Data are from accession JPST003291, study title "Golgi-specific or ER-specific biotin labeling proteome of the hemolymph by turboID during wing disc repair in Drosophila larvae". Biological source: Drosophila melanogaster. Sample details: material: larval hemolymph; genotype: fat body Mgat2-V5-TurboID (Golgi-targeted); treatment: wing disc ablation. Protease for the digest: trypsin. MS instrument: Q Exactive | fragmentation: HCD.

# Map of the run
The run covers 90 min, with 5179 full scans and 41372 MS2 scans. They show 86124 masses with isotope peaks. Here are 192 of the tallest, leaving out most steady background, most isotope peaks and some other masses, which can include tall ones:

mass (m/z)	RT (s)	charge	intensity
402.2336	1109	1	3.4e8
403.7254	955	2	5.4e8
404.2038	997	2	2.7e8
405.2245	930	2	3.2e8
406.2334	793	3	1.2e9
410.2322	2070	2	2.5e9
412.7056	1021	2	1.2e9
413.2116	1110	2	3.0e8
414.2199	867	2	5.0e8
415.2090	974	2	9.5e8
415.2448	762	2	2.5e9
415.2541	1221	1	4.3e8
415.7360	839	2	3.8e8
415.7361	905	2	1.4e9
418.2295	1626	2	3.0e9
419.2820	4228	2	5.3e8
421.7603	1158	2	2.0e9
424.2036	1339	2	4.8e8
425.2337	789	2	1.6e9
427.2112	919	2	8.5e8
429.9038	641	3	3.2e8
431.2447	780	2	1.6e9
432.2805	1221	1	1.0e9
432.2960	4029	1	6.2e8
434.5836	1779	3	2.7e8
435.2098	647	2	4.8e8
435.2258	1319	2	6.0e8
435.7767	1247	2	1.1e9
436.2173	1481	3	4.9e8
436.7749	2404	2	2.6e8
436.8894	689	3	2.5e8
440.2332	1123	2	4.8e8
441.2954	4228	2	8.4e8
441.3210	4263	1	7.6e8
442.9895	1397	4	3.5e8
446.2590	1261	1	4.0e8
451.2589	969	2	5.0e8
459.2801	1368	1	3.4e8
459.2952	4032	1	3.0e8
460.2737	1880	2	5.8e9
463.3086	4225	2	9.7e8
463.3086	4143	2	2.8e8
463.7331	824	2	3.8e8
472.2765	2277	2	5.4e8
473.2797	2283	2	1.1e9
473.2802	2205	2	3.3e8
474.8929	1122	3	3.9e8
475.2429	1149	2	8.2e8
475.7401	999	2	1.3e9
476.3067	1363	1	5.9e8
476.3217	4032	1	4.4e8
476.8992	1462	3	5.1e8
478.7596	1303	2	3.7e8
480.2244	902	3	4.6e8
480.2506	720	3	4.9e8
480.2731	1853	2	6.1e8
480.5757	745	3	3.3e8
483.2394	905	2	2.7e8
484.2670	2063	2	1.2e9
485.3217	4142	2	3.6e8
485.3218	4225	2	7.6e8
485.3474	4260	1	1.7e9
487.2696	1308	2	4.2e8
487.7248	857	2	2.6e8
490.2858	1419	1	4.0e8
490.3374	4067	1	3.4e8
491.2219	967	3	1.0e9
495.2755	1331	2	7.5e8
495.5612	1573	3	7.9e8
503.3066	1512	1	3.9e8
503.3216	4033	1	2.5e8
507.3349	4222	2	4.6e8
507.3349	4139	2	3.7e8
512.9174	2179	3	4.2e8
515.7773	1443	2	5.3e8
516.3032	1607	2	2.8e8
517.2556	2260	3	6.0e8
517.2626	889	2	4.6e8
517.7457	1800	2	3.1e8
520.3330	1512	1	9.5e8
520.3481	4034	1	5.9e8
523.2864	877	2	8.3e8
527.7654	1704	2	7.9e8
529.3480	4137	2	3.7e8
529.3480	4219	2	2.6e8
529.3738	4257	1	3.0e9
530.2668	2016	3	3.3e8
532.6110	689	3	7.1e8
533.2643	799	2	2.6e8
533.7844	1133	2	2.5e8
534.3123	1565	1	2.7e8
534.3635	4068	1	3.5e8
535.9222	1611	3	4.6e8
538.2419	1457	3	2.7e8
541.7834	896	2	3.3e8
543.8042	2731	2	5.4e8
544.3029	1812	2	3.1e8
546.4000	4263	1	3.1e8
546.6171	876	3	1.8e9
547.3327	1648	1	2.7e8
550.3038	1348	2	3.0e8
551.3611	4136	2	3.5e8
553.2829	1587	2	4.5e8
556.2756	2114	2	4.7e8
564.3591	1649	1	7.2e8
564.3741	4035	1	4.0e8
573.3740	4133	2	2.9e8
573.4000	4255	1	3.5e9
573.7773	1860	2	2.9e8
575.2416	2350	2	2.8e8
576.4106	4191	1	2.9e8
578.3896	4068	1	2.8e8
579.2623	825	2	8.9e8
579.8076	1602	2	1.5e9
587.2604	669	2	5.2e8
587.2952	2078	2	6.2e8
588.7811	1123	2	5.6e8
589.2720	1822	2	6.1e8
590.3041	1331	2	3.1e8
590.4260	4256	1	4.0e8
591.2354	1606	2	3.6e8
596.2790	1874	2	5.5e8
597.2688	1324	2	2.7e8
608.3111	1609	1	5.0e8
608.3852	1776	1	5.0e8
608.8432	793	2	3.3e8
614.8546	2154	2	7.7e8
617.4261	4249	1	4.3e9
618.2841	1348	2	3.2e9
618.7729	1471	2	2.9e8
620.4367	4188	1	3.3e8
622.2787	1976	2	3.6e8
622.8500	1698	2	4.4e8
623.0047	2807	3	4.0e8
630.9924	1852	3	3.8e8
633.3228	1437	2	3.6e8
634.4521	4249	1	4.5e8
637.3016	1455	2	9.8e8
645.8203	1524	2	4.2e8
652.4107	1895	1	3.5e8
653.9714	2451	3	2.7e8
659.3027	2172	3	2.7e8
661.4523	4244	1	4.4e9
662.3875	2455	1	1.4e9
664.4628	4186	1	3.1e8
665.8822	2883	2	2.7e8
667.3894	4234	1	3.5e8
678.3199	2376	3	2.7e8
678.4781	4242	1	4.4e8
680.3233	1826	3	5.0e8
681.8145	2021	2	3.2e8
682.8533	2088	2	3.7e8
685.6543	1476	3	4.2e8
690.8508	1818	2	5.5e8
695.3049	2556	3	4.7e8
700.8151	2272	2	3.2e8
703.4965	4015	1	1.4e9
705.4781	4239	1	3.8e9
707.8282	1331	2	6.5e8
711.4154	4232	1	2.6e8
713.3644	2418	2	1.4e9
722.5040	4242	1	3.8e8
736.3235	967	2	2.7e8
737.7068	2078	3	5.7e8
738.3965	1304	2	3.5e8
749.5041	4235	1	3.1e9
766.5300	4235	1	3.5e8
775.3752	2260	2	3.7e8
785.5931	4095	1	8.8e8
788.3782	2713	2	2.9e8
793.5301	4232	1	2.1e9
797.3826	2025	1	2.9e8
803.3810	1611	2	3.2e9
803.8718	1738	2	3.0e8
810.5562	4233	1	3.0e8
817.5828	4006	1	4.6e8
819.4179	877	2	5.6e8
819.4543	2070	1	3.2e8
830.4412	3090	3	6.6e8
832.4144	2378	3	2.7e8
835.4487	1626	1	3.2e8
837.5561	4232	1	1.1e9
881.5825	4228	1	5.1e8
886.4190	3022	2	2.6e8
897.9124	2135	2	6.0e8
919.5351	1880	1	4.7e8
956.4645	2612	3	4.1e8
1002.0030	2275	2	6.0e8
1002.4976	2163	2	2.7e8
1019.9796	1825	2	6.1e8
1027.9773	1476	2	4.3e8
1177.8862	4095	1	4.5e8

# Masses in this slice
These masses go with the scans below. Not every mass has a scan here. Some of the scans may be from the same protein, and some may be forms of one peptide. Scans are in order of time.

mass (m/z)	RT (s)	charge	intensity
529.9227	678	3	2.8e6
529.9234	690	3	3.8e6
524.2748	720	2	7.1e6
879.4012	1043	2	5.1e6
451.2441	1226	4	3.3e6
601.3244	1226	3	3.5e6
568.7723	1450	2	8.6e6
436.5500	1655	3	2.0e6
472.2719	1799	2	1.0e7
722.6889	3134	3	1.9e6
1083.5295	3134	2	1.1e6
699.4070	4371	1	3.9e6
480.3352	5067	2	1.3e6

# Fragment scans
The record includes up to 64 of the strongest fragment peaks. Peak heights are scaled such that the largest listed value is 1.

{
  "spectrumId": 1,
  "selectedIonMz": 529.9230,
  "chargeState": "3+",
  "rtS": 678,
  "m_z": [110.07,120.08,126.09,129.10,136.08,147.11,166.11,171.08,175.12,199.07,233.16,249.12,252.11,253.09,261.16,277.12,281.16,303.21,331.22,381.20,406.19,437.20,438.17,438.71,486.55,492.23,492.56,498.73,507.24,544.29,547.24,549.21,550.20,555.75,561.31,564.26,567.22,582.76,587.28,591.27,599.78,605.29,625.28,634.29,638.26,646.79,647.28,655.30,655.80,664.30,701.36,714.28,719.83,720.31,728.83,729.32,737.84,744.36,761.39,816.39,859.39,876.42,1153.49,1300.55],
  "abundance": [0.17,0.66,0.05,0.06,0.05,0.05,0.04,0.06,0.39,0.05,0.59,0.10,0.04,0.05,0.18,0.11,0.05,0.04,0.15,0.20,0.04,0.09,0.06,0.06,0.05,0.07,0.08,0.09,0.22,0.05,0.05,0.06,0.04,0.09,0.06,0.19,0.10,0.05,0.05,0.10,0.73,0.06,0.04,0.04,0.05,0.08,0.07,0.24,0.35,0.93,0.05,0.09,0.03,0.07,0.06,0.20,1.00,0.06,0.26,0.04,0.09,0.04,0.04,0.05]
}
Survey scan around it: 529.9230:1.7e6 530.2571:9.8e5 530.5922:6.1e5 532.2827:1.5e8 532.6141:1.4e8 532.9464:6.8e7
Marked peaks: {"175.12": "y_1 +R", "331.22": "y_2 +R", "166.11": "y_2++", "561.31": "y_4 +TE", "281.16": "y_4++", "761.39": "y_6 +AE", "381.20": "y_6++", "876.42": "y_7 +D", "438.71": "y_7++", "507.24": "y_8++ +H", "564.26": "y_9++ +N", "599.78": "y_10++ +A", "664.30": "y_11++ +E", "737.84": "y_12++ +F", "261.16": "b_2 +IF", "544.29": "y_4-NH3", "744.36": "y_6-NH3", "859.39": "y_7-NH3", "498.73": "y_8-NH3++", "591.27": "y_10-NH3++", "655.30": "y_11-H2O++", "655.80": "y_11-NH3++", "728.83": "y_12-H2O++", "729.32": "y_12-NH3++", "555.75": "b_10-H2O++", "233.16": "a_2", "249.12": "int(FE-CO)", "252.11": "int(NH)", "253.09": "int(HD)", "277.12": "int(FE)", "438.17": "int(ANHD)", "110.07": "imm H", "120.08": "imm F"}
Possible sequences: {"IFEANHDAETERR": "99%"}
Source protein: Hemolectin, isoform A (Hml, Q9VU94)

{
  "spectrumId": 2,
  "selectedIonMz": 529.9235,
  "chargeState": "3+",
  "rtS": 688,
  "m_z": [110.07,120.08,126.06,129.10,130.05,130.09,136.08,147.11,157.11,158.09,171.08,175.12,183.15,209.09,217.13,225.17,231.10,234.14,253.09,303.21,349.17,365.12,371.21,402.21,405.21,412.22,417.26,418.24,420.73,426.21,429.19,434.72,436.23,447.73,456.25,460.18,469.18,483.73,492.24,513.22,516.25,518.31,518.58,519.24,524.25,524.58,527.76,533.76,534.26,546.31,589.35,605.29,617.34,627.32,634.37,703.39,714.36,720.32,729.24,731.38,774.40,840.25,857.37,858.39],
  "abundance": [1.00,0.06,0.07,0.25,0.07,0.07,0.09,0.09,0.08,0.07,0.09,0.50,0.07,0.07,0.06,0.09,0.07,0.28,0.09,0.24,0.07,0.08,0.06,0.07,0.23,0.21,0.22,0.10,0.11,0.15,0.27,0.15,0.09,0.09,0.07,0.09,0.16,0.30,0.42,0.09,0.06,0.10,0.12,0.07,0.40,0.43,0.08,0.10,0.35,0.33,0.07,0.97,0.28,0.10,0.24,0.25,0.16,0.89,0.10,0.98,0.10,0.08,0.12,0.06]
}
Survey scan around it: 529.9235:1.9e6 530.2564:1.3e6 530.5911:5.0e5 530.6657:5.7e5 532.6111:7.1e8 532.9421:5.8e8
Marked peaks: {"175.12": "y_1 +R", "405.21": "y_3 +TE", "534.26": "y_4 +E", "605.29": "y_5 +A", "720.32": "y_6 +D", "857.37": "y_7 +H", "429.19": "y_7++", "417.26": "b_3 +RIF", "546.31": "b_4 +E", "617.34": "b_5 +A", "731.38": "b_6 +N", "434.72": "b_7++ +H", "492.24": "b_8++ +D", "527.76": "b_9++ +A", "157.11": "y_1-H2O", "158.09": "y_1-NH3", "516.25": "y_4-H2O", "513.22": "y_9-NH3++", "714.36": "b_6-NH3", "426.21": "b_7-NH3++", "483.73": "b_8-NH3++", "519.24": "b_9-NH3++", "589.35": "a_5", "703.39": "a_6", "524.25": "prec-NH3+++", "231.10": "int(ET)", "253.09": "int(HD)", "110.07": "imm H", "120.08": "imm F", "524.58": "prec-NH3+++ 13C"}
Possible sequences: {"RIFEANHDAETER": "99%"}
Source protein: Hemolectin, isoform A (Hml, Q9VU94)

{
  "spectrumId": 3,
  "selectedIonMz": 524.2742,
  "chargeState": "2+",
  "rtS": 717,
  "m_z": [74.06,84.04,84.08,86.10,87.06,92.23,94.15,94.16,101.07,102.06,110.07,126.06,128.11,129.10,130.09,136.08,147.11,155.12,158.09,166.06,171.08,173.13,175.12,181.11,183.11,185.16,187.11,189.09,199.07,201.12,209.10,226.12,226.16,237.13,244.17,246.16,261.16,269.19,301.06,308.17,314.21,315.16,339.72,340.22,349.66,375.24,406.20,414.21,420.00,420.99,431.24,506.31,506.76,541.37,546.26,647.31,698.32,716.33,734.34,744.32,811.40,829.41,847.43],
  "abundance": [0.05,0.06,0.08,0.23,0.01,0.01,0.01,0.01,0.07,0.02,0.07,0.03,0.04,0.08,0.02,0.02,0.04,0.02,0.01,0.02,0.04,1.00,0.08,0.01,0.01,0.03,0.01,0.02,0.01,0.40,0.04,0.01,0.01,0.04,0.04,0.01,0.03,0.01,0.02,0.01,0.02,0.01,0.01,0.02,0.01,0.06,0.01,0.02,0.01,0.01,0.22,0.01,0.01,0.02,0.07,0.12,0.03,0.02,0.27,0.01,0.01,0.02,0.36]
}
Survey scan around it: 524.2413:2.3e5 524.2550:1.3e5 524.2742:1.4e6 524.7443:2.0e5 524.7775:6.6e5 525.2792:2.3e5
Marked peaks: {"175.12": "y_1 +R", "246.16": "y_2 +A", "431.24": "y_4 +GQ", "546.26": "y_5 +D", "647.31": "y_6 +T", "734.34": "y_7 +S", "847.43": "y_8 +L", "201.12": "b_2 +TV", "314.21": "b_3 +L", "158.09": "y_1-NH3", "414.21": "y_4-NH3", "315.16": "y_6-H2O++", "716.33": "y_7-H2O", "829.41": "y_8-H2O", "183.11": "b_2-H2O", "74.06": "a_1", "173.13": "a_2", "171.08": "int(ST-H2O)", "189.09": "int(ST)", "84.04": "imm Q-NH3", "86.10": "imm L/I", "101.07": "imm Q"}
Possible sequences: {"TVLSTDGQAR": "99%"}
Source protein: Hemolectin, isoform A (Hml, Q9VU94)

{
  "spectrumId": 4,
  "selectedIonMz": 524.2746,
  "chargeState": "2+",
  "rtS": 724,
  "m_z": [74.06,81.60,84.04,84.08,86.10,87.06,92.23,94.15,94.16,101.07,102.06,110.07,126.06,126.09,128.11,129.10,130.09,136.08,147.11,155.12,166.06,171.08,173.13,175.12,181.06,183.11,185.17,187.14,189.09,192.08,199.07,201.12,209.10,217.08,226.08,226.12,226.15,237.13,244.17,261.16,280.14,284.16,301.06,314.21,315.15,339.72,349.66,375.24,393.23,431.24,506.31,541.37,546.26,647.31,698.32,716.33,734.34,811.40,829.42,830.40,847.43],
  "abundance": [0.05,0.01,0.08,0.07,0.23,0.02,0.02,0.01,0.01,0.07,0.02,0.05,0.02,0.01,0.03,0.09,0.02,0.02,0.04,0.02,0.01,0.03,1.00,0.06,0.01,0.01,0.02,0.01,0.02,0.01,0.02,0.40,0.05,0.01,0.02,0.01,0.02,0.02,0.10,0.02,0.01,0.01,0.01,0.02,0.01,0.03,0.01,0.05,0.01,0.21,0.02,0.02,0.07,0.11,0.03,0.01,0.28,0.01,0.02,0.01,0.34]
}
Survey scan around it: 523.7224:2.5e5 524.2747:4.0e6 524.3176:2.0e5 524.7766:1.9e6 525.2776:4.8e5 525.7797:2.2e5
The same precursor as scan 3 and at about the same time. The peaks in common include that scan's b_2, b_3, y_1, y_4, y_5, y_6, y_7 and y_8.
Marked peaks: {"175.12": "y_1 +R", "431.24": "y_4 +GQA", "546.26": "y_5 +D", "647.31": "y_6 +T", "734.34": "y_7 +S", "847.43": "y_8 +L", "201.12": "b_2 +TV", "314.21": "b_3 +L", "315.15": "y_6-H2O++", "716.33": "y_7-H2O", "829.42": "y_8-H2O", "830.40": "y_8-NH3", "183.11": "b_2-H2O", "74.06": "a_1", "173.13": "a_2", "171.08": "int(ST-H2O)", "189.09": "int(ST)", "199.07": "int(TD-H2O)", "217.08": "int(TD)", "84.04": "imm Q-NH3", "86.10": "imm L/I", "101.07": "imm Q"}
Possible sequences: {"TVLSTDGQAR": "99%"}
Source protein: Hemolectin, isoform A (Hml, Q9VU94)

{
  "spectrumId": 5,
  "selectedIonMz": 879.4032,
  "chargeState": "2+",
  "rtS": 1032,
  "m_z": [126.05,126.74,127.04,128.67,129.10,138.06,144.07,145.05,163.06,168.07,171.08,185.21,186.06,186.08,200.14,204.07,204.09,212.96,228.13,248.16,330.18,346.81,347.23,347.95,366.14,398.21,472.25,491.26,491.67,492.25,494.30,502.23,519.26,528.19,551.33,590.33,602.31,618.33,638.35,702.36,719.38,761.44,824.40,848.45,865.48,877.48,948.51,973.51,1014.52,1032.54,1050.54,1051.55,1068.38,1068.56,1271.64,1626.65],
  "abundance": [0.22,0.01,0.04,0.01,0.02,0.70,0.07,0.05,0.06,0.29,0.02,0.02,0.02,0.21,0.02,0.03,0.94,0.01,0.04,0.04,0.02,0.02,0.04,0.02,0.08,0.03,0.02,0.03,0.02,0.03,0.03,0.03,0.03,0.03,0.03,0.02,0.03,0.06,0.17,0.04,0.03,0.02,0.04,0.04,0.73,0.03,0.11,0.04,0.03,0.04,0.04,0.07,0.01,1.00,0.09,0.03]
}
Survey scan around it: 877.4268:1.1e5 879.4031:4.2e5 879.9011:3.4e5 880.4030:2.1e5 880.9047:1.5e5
Marked peaks: {"248.16": "y_2 +TK", "347.23": "y_3 +V", "494.30": "y_4 +F", "551.33": "y_5 +G", "638.35": "y_6 +S", "228.13": "b_2 +NI", "519.26": "b_5 +SGF", "618.33": "b_6 +V", "719.38": "b_7 +T", "129.10": "y_1-H2O", "502.23": "b_5-NH3", "702.36": "b_7-NH3", "200.14": "a_2", "491.26": "a_5", "590.33": "a_6", "138.06": "oxonium HexNAc fragment", "144.07": "oxonium HexNAc fragment", "168.07": "oxonium HexNAc-2H2O", "186.08": "oxonium HexNAc-H2O", "204.09": "oxonium HexNAc", "366.14": "oxonium HexHexNAc", "528.19": "oxonium Hex2HexNAc", "865.48": "Y0", "1068.56": "Y1", "1271.64": "Y2"}
Possible sequences: {"N[Glycan:HexNAc2Hex3]ISGFVTK": "90%"}
Source protein: Hemolectin, isoform A (Hml, Q9VU94)

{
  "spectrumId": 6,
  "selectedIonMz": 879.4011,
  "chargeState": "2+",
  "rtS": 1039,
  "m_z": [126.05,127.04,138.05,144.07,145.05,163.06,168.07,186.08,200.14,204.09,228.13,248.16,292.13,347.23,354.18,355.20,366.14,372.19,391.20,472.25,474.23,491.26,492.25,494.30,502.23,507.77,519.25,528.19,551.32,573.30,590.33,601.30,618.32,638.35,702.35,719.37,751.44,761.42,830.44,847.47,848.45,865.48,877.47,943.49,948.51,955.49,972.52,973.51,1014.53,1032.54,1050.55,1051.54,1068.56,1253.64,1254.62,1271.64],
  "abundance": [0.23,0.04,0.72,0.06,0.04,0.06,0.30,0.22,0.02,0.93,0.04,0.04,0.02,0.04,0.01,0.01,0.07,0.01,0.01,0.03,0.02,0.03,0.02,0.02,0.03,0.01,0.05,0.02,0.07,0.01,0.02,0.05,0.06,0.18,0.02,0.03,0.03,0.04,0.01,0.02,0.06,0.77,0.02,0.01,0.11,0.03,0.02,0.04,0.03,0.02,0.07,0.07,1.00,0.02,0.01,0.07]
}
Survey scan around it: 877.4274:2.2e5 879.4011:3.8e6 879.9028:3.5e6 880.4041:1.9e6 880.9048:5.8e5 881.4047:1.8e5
Marked peaks: {"248.16": "y_2 +TK", "347.23": "y_3 +V", "494.30": "y_4 +F", "551.32": "y_5 +G", "638.35": "y_6 +S", "751.44": "y_7 +I", "228.13": "b_2 +NI", "372.19": "b_4 +SG", "519.25": "b_5 +F", "618.32": "b_6 +V", "719.37": "b_7 +T", "354.18": "b_4-H2O", "502.23": "b_5-NH3", "601.30": "b_6-NH3", "702.35": "b_7-NH3", "200.14": "a_2", "491.26": "a_5", "590.33": "a_6", "138.05": "oxonium HexNAc fragment", "144.07": "oxonium HexNAc fragment", "168.07": "oxonium HexNAc-2H2O", "186.08": "oxonium HexNAc-H2O", "204.09": "oxonium HexNAc", "366.14": "oxonium HexHexNAc", "528.19": "oxonium Hex2HexNAc", "865.48": "Y0", "1068.56": "Y1", "1271.64": "Y2", "292.13": "int(SGF)", "391.20": "int(SGFV)"}
Possible sequences: {"N[Glycan:HexNAc2Hex3]ISGFVTK": "90%"}
Source protein: Hemolectin, isoform A (Hml, Q9VU94)

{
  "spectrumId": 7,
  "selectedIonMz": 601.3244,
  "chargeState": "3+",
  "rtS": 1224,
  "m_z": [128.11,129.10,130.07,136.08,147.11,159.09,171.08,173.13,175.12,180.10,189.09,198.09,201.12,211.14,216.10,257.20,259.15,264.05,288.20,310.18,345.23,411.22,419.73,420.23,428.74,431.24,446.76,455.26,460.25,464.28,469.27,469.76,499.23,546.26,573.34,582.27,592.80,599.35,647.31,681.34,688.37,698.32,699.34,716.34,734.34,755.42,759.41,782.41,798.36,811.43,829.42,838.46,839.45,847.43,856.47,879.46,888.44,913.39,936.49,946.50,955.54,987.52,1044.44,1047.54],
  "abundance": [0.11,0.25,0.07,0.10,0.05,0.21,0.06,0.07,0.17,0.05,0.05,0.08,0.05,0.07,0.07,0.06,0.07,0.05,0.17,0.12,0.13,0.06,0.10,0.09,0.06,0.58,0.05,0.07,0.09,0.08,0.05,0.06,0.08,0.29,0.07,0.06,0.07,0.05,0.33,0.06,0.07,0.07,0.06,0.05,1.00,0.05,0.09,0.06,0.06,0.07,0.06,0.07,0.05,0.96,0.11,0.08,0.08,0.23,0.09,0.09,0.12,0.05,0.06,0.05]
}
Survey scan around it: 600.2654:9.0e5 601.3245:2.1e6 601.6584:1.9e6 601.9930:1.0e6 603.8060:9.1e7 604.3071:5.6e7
Compared with scan 4, the neutral mass is about 754.42 Da heavier. Shared peaks include that scan's y_1, y_4, y_5, y_6, y_7 and y_8. Moved by the same mass: scan 4's b_2 to 955.54 (b_8 here).
Marked peaks: {"175.12": "y_1 +R", "431.24": "y_4 +GQA", "546.26": "y_5 +D", "647.31": "y_6 +T", "734.34": "y_7 +S", "847.43": "y_8 +L", "946.50": "y_9 +V", "1047.54": "y_10 +T", "257.20": "b_2 +KK", "129.10": "b_2++", "755.42": "b_6", "856.47": "b_7 +T", "428.74": "b_7++", "955.54": "b_8 +V", "716.34": "y_7-H2O", "829.42": "y_8-H2O", "838.46": "b_7-H2O", "419.73": "b_7-H2O++", "420.23": "b_7-NH3++", "469.27": "b_8-H2O++", "469.76": "b_8-NH3++", "171.08": "int(ST-H2O)", "173.13": "int(TV-CO)", "189.09": "int(ST)", "198.09": "int(NT-H2O)", "201.12": "int(TV)", "216.10": "int(NT)", "499.23": "int(PTWN)", "159.09": "imm W"}
Possible sequences: {"KKPTWNTVLSTDGQAR": "99%"}
Source protein: Hemolectin, isoform A (Hml, Q9VU94)

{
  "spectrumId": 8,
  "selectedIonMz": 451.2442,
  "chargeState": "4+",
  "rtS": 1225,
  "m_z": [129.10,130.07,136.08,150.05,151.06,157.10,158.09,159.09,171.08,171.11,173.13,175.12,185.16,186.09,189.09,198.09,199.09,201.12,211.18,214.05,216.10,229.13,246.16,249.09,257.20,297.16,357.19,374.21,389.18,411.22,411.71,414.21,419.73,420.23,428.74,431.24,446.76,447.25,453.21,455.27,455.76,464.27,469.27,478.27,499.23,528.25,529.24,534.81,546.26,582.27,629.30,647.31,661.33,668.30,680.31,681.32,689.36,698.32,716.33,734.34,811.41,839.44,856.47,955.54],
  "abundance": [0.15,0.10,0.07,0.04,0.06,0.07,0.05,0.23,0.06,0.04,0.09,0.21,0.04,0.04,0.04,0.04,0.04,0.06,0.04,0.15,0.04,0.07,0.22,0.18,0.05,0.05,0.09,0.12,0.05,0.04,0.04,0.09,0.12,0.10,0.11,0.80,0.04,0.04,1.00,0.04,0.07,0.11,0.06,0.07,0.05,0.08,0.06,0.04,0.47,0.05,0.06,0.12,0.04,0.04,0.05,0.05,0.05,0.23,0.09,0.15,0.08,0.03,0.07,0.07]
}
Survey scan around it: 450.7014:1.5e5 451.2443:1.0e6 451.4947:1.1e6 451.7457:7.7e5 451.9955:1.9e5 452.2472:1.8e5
The same neutral mass as scan 7, in a different charge state and at about the same time. Recurring here: scan 7's b_7, b_7++, b_8, y_1, y_4, y_5, y_6 and y_7.
Marked peaks: {"175.12": "y_1 +R", "246.16": "y_2 +A", "374.21": "y_3 +Q", "431.24": "y_4 +G", "546.26": "y_5 +D", "647.31": "y_6 +T", "734.34": "y_7 +S", "257.20": "b_2 +KK", "129.10": "b_2++", "856.47": "b_7", "428.74": "b_7++", "955.54": "b_8 +V", "478.27": "b_8++", "534.81": "b_9++ +L", "158.09": "y_1-NH3", "229.13": "y_2-NH3", "357.19": "y_3-NH3", "414.21": "y_4-NH3", "528.25": "y_5-H2O", "529.24": "y_5-NH3", "629.30": "y_6-H2O", "716.33": "y_7-H2O", "839.44": "b_7-NH3", "419.73": "b_7-H2O++", "420.23": "b_7-NH3++", "469.27": "b_8-H2O++", "171.08": "int(ST-H2O)", "173.13": "int(TV-CO)", "186.09": "int(GQ)", "189.09": "int(ST)", "198.09": "int(NT-H2O)", "201.12": "int(TV)", "216.10": "int(NT)", "499.23": "int(PTWN)", "159.09": "imm W"}
Possible sequences: {"KKPTWNTVLSTDGQAR": "99%"}
Source protein: Hemolectin, isoform A (Hml, Q9VU94)

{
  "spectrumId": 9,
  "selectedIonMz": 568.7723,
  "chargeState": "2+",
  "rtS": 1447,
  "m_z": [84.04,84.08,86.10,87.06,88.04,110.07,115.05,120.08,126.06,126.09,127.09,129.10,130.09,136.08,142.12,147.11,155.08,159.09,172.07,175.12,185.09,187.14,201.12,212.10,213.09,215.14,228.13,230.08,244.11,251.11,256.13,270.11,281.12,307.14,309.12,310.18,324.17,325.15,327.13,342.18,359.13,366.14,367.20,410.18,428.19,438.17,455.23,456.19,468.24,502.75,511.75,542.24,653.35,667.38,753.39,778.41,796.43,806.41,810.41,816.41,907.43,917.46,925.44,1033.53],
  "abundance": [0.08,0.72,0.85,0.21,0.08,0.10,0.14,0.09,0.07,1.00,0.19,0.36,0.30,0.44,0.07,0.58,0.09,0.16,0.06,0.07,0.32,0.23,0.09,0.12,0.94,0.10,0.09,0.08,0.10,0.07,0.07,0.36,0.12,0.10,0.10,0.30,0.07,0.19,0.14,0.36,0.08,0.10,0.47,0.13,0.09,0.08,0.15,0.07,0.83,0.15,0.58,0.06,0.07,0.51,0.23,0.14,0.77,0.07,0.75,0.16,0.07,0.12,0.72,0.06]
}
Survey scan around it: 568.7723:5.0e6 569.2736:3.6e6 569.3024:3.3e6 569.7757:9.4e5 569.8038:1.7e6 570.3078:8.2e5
Marked peaks: {"147.11": "y_1 +K", "310.18": "y_2 +Y", "367.20": "y_3 +G", "468.24": "y_4 +T", "753.39": "y_6 +WV", "810.41": "y_7 +G", "925.44": "y_8 +D", "511.75": "y_9++ +P", "115.05": "b_2 +GG", "212.10": "b_3 +P", "327.13": "b_4 +D", "129.10": "y_1-H2O", "130.09": "y_1-NH3", "907.43": "y_8-H2O", "502.75": "y_9-H2O++", "309.12": "b_4-H2O", "366.14": "b_5-H2O", "87.06": "a_2", "270.11": "int(GPD)", "359.13": "int(DGW)", "456.19": "int(PDGW)", "84.08": "imm K-NH3", "88.04": "imm D", "136.08": "imm Y", "159.09": "imm W"}
Possible sequences: {"GGPDGWVTGYK": "99%"}
Source protein: Hemolectin, isoform A (Hml, Q9VU94)

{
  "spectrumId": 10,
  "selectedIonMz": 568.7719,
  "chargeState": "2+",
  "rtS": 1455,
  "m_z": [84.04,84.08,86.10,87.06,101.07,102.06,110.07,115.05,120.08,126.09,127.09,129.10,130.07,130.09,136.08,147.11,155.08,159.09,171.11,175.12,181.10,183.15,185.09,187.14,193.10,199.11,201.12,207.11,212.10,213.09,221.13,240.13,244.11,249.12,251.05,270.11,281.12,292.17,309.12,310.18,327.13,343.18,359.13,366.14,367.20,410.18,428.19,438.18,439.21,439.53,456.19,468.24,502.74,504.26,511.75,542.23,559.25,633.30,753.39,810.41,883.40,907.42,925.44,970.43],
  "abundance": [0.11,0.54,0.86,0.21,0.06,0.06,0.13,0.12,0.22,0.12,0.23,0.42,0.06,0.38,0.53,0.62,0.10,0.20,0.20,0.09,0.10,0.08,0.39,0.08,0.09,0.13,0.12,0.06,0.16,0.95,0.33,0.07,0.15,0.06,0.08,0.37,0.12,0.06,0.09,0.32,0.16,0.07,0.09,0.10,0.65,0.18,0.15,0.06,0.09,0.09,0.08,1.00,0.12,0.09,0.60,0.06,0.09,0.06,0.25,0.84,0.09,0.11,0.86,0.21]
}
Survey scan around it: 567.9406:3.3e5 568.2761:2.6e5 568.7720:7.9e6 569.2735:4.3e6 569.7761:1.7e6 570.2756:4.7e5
Same precursor as scan 9 and at about the same time. Recurring here: that scan's y_1, y_2, y_3, y_4, y_6, y_7, y_8 and y_9++.
Marked peaks: {"147.11": "y_1 +K", "310.18": "y_2 +Y", "367.20": "y_3 +G", "468.24": "y_4 +T", "753.39": "y_6 +WV", "810.41": "y_7 +G", "925.44": "y_8 +D", "511.75": "y_9++ +P", "115.05": "b_2 +GG", "212.10": "b_3 +P", "327.13": "b_4 +D", "129.10": "y_1-H2O", "130.09": "y_1-NH3", "292.17": "y_2-H2O", "907.42": "y_8-H2O", "502.74": "y_9-H2O++", "309.12": "b_4-H2O", "366.14": "b_5-H2O", "87.06": "a_2", "127.09": "int(GP-CO)", "155.08": "int(GP)", "185.09": "int(PD-CO)", "201.12": "int(VT)", "213.09": "int(PD)", "244.11": "int(GW)", "270.11": "int(GPD)", "343.18": "int(GWV)", "359.13": "int(DGW)", "456.19": "int(PDGW)", "84.08": "imm K-NH3", "136.08": "imm Y", "159.09": "imm W"}
Possible sequences: {"GGPDGWVTGYK": "99%"}
Source protein: Hemolectin, isoform A (Hml, Q9VU94)

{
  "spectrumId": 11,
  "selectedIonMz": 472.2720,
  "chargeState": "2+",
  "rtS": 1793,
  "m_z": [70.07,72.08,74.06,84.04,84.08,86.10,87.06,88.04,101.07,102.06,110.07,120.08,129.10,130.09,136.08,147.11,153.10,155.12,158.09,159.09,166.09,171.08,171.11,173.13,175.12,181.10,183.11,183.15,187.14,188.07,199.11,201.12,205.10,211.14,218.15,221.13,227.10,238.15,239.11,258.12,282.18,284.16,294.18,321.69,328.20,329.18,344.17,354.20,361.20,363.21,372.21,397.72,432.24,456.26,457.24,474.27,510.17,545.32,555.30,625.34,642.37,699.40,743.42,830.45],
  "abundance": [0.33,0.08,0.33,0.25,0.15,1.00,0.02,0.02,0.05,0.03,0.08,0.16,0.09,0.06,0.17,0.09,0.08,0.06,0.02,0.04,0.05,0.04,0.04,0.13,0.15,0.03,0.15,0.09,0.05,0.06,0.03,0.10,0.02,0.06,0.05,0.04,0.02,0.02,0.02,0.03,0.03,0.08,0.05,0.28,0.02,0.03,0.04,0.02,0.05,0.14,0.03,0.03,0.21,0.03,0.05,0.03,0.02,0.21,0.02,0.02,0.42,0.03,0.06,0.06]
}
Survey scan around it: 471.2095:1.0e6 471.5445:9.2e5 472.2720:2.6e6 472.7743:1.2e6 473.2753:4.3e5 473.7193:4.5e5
Marked peaks: {"175.12": "y_1 +R", "361.20": "y_2 +W", "432.24": "y_3 +A", "545.32": "y_4 +L", "642.37": "y_5 +P", "321.69": "y_5++", "743.42": "y_6 +T", "372.21": "y_6++", "830.45": "y_7 +S", "201.12": "b_2 +LS", "158.09": "y_1-NH3", "344.17": "y_2-NH3", "625.34": "y_5-NH3", "363.21": "y_6-H2O++", "183.11": "b_2-H2O", "284.16": "b_3-H2O", "173.13": "a_2", "171.11": "int(TP-CO)", "181.10": "int(TP-H2O)", "183.15": "int(PL-CO)", "199.11": "int(TP)", "211.14": "int(PL)", "258.12": "int(AW)", "282.18": "int(PLA)", "70.07": "imm P", "74.06": "imm T", "86.10": "imm L/I", "159.09": "imm W"}
Possible sequences: {"LSTPLAWR": "99%"}
Source protein: Hemolectin, isoform A (Hml, Q9VU94)

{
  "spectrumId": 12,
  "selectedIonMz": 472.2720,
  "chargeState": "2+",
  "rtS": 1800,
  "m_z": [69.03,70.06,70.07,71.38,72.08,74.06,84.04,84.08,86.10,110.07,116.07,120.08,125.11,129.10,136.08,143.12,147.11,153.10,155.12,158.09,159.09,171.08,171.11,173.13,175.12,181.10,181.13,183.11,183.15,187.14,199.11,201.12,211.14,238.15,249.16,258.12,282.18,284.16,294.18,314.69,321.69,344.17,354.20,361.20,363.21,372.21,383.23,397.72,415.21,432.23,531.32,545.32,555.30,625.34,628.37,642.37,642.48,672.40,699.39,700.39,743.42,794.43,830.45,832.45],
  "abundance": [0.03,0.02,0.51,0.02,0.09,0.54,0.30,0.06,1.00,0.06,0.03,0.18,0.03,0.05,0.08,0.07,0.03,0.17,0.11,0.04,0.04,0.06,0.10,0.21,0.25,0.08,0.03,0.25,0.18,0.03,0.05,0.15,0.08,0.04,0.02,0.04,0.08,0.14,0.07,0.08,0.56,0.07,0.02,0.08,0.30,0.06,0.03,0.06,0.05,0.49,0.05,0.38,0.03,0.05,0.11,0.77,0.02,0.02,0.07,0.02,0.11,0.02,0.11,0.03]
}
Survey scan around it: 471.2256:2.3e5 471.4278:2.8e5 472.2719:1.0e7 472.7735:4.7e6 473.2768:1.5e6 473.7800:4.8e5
Same precursor as scan 11 and at about the same time. Recurring here: that scan's y_2, y_3, y_4, y_5, y_5++, y_6, y_6++ and y_7.
Marked peaks: {"175.12": "y_1 +R", "361.20": "y_2 +W", "432.23": "y_3 +A", "545.32": "y_4 +L", "642.37": "y_5 +P", "321.69": "y_5++", "743.42": "y_6 +T", "372.21": "y_6++", "830.45": "y_7 +S", "201.12": "b_2 +LS", "158.09": "y_1-NH3", "344.17": "y_2-NH3", "415.21": "y_3-NH3", "625.34": "y_5-NH3", "363.21": "y_6-H2O++", "183.11": "b_2-H2O", "284.16": "b_3-H2O", "173.13": "a_2", "171.11": "int(TP-CO)", "181.10": "int(TP-H2O)", "183.15": "int(PL-CO)", "199.11": "int(TP)", "211.14": "int(PL)", "258.12": "int(AW)", "282.18": "int(PLA)", "383.23": "int(TPLA)", "70.07": "imm P", "74.06": "imm T", "86.10": "imm L/I", "159.09": "imm W"}
Possible sequences: {"LSTPLAWR": "99%"}
Source protein: Hemolectin, isoform A (Hml, Q9VU94)

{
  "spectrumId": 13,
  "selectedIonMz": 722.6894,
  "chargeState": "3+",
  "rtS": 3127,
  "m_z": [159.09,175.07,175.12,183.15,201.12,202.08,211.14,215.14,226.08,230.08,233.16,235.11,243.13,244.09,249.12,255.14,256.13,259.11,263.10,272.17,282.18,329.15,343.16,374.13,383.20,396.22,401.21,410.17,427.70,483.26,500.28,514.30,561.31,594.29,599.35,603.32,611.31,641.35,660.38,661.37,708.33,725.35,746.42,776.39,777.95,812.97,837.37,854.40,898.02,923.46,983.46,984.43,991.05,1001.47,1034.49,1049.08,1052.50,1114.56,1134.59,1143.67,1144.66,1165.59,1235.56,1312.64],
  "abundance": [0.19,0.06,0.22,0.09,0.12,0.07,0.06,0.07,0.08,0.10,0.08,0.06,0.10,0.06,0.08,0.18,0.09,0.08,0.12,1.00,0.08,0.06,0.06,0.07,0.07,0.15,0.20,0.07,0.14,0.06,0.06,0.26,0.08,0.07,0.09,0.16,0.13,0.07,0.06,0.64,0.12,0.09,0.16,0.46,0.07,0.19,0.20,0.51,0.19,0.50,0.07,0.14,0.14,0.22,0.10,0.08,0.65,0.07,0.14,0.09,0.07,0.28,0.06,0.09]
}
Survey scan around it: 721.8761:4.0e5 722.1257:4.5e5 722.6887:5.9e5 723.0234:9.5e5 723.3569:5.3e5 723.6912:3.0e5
Marked peaks: {"175.12": "y_1 +R", "272.17": "y_2 +P", "401.21": "y_3 +E", "514.30": "y_4 +L", "661.37": "y_5 +F", "776.39": "y_6 +D", "923.46": "y_7 +F", "1052.50": "y_8 +E", "1165.59": "y_9 +I", "211.14": "b_2 +PL", "282.18": "b_3 +A", "396.22": "b_4 +N", "483.26": "b_5 +S", "611.31": "b_6 +Q", "725.35": "b_7 +N", "854.40": "b_8 +E", "1001.47": "b_9 +F", "1114.56": "b_10 +I", "255.14": "y_2-NH3", "383.20": "y_3-H2O", "1034.49": "y_8-H2O", "594.29": "b_6-NH3", "708.33": "b_7-NH3", "837.37": "b_8-NH3", "983.46": "b_9-H2O", "984.43": "b_9-NH3", "183.15": "a_2", "202.08": "int(NS)", "215.14": "int(IE-CO)", "226.08": "int(NE-H2O)", "235.11": "int(FD-CO)", "243.13": "int(IE)", "244.09": "int(NE)", "263.10": "int(FD)"}
Possible sequences: {"PLANSQNEFIEFDFLEPR": "99%"}
Source protein: Hemolectin, isoform A (Hml, Q9VU94)

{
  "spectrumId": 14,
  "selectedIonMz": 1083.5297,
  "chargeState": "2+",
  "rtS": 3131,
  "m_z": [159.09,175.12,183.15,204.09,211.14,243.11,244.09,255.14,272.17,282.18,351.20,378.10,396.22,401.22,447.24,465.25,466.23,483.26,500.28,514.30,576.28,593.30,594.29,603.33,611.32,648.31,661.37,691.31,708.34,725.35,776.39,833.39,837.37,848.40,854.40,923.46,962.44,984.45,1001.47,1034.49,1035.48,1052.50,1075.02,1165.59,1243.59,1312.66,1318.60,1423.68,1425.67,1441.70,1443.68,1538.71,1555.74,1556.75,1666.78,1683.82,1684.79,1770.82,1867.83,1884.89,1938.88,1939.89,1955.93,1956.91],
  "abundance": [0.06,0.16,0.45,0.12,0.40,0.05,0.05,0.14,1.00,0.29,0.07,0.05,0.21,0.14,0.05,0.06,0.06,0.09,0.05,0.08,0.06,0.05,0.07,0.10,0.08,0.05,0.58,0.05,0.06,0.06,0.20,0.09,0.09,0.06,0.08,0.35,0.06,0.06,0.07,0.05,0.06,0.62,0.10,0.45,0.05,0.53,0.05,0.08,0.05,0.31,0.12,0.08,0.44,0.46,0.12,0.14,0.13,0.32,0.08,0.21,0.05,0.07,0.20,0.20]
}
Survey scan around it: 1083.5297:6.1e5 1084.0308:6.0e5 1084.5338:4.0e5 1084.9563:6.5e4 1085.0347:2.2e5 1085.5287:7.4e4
The same neutral mass as scan 13, at another charge and at about the same time. Recurring here: that scan's y_2, y_3, y_4, y_5, y_6, y_7, y_8 and y_9.
Marked peaks: {"175.12": "y_1 +R", "272.17": "y_2 +P", "401.22": "y_3 +E", "514.30": "y_4 +L", "661.37": "y_5 +F", "776.39": "y_6 +D", "923.46": "y_7 +F", "1052.50": "y_8 +E", "1165.59": "y_9 +I", "1312.66": "y_10 +F", "1441.70": "y_11 +E", "1555.74": "y_12 +N", "1683.82": "y_13 +Q", "1770.82": "y_14 +S", "1884.89": "y_15 +N", "1955.93": "y_16 +A", "211.14": "b_2 +PL", "282.18": "b_3 +A", "396.22": "b_4 +N", "483.26": "b_5 +S", "611.32": "b_6 +Q", "725.35": "b_7 +N", "854.40": "b_8 +E", "1001.47": "b_9 +F", "1243.59": "b_11 +IE", "255.14": "y_2-NH3", "1034.49": "y_8-H2O", "1035.48": "y_8-NH3", "648.31": "y_10-NH3++", "1423.68": "y_11-H2O", "1538.71": "y_12-NH3", "1666.78": "y_13-NH3", "833.39": "y_13-H2O++", "1867.83": "y_15-NH3", "1938.88": "y_16-NH3", "465.25": "b_5-H2O", "466.23": "b_5-NH3", "593.30": "b_6-H2O", "594.29": "b_6-NH3", "708.34": "b_7-NH3", "837.37": "b_8-NH3", "984.45": "b_9-NH3", "183.15": "a_2", "1075.02": "prec-NH3++", "243.11": "int(QN)", "244.09": "int(NE)", "1556.75": "y_12 13C", "1939.89": "y_16-NH3 13C"}
Possible sequences: {"PLANSQNEFIEFDFLEPR": "99%"}
Source protein: Hemolectin, isoform A (Hml, Q9VU94)

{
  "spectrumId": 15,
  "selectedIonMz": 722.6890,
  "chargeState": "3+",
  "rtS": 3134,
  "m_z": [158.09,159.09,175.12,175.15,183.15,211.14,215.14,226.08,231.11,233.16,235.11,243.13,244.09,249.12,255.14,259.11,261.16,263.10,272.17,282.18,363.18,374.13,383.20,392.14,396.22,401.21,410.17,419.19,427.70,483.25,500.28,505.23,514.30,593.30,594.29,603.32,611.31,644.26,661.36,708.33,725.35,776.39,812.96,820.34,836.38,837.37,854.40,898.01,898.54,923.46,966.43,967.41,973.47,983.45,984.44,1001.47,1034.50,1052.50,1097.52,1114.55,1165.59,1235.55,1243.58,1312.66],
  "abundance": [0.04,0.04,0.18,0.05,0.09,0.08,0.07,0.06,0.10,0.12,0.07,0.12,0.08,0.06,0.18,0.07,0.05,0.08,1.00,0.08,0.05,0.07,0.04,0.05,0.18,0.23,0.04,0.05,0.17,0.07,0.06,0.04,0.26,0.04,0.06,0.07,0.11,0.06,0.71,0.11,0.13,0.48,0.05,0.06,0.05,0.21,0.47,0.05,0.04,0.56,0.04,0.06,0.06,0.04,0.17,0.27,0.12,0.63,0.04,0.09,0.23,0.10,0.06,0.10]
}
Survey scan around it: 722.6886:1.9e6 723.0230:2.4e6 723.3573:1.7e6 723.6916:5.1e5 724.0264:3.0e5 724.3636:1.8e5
The same neutral mass as scan 14, at another charge and at about the same time. The peaks in common include scan 14's y_3, y_4, y_5, y_6, y_7, y_8, y_9 and y_10.
Marked peaks: {"175.12": "y_1 +R", "272.17": "y_2 +P", "401.21": "y_3 +E", "514.30": "y_4 +L", "661.36": "y_5 +F", "776.39": "y_6 +D", "923.46": "y_7 +F", "1052.50": "y_8 +E", "1165.59": "y_9 +I", "1312.66": "y_10 +F", "211.14": "b_2 +PL", "282.18": "b_3 +A", "396.22": "b_4 +N", "483.25": "b_5 +S", "611.31": "b_6 +Q", "725.35": "b_7 +N", "854.40": "b_8 +E", "1001.47": "b_9 +F", "1114.55": "b_10 +I", "1243.58": "b_11 +E", "158.09": "y_1-NH3", "255.14": "y_2-NH3", "383.20": "y_3-H2O", "1034.50": "y_8-H2O", "593.30": "b_6-H2O", "594.29": "b_6-NH3", "708.33": "b_7-NH3", "836.38": "b_8-H2O", "837.37": "b_8-NH3", "983.45": "b_9-H2O", "984.44": "b_9-NH3", "1097.52": "b_10-NH3", "183.15": "a_2", "973.47": "a_9", "215.14": "int(IE-CO)", "226.08": "int(NE-H2O)", "233.16": "int(FI-CO)", "235.11": "int(FD-CO)", "243.13": "int(IE)", "244.09": "int(NE)", "261.16": "int(FI)", "263.10": "int(FD)", "374.13": "int(EFD-H2O)", "392.14": "int(EFD)", "410.17": "int(FDF)"}
Possible sequences: {"PLANSQNEFIEFDFLEPR": "99%"}
Source protein: Hemolectin, isoform A (Hml, Q9VU94)

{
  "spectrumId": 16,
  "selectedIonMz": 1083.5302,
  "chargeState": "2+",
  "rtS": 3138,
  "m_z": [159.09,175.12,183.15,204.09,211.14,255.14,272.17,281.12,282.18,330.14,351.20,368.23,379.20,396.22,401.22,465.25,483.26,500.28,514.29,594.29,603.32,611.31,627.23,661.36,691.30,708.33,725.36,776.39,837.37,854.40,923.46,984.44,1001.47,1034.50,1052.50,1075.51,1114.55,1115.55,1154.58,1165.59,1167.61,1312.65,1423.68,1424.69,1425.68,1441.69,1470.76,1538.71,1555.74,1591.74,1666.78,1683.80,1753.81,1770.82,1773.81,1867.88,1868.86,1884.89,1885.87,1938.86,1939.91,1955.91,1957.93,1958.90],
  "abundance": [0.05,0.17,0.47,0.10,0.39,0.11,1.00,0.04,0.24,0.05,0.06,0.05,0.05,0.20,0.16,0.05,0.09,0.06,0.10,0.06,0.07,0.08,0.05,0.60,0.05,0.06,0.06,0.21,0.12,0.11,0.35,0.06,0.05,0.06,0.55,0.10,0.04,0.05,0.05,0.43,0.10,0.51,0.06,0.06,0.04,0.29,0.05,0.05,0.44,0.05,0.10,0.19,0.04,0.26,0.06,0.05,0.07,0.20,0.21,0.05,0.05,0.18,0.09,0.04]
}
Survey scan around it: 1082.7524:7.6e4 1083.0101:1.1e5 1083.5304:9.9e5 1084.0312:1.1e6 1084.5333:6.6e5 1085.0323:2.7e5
Same neutral mass as scan 13, in a different charge state and at about the same time. The peaks in common include scan 13's y_2, y_3, y_4, y_5, y_6, y_7, y_8 and y_9.
Marked peaks: {"175.12": "y_1 +R", "272.17": "y_2 +P", "401.22": "y_3 +E", "514.29": "y_4 +L", "661.36": "y_5 +F", "776.39": "y_6 +D", "923.46": "y_7 +F", "1052.50": "y_8 +E", "1165.59": "y_9 +I", "1312.65": "y_10 +F", "1441.69": "y_11 +E", "1555.74": "y_12 +N", "1683.80": "y_13 +Q", "1770.82": "y_14 +S", "1884.89": "y_15 +N", "1955.91": "y_16 +A", "211.14": "b_2 +PL", "282.18": "b_3 +A", "396.22": "b_4 +N", "483.26": "b_5 +S", "611.31": "b_6 +Q", "725.36": "b_7 +N", "854.40": "b_8 +E", "1001.47": "b_9 +F", "1114.55": "b_10 +I", "255.14": "y_2-NH3", "1034.50": "y_8-H2O", "1423.68": "y_11-H2O", "1538.71": "y_12-NH3", "1666.78": "y_13-NH3", "1753.81": "y_14-NH3", "1938.86": "y_16-NH3", "379.20": "b_4-NH3", "465.25": "b_5-H2O", "594.29": "b_6-NH3", "708.33": "b_7-NH3", "837.37": "b_8-NH3", "984.44": "b_9-NH3", "183.15": "a_2", "368.23": "a_4", "330.14": "int(NSQ)", "1115.55": "b_10 13C", "1424.69": "y_11-H2O 13C"}
Possible sequences: {"PLANSQNEFIEFDFLEPR": "99%"}
Source protein: Hemolectin, isoform A (Hml, Q9VU94)

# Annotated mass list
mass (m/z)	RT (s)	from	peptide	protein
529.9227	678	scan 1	IFEANHDAETERR	Hml
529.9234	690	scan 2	RIFEANHDAETER	Hml
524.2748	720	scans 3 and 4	TVLSTDGQAR	Hml
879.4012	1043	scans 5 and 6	N[Glycan:HexNAc2Hex3]ISGFVTK	Hml
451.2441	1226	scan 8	KKPTWNTVLSTDGQAR	Hml
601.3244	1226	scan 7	KKPTWNTVLSTDGQAR	Hml
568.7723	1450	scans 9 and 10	GGPDGWVTGYK	Hml
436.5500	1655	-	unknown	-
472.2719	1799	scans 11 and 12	LSTPLAWR	Hml
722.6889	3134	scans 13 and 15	PLANSQNEFIEFDFLEPR	Hml
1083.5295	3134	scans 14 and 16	PLANSQNEFIEFDFLEPR	Hml
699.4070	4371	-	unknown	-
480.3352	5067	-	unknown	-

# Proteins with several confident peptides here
- Scans 1, 2, 3, 4, 5, 6, 7, 8, 9, 10, 11, 12, 13, 14, 15 and 16: 8 peptides of Hemolectin, isoform A (Hml, Q9VU94). These scans cover residues 2294-2338 and 2344-2372 of its 3843 residues.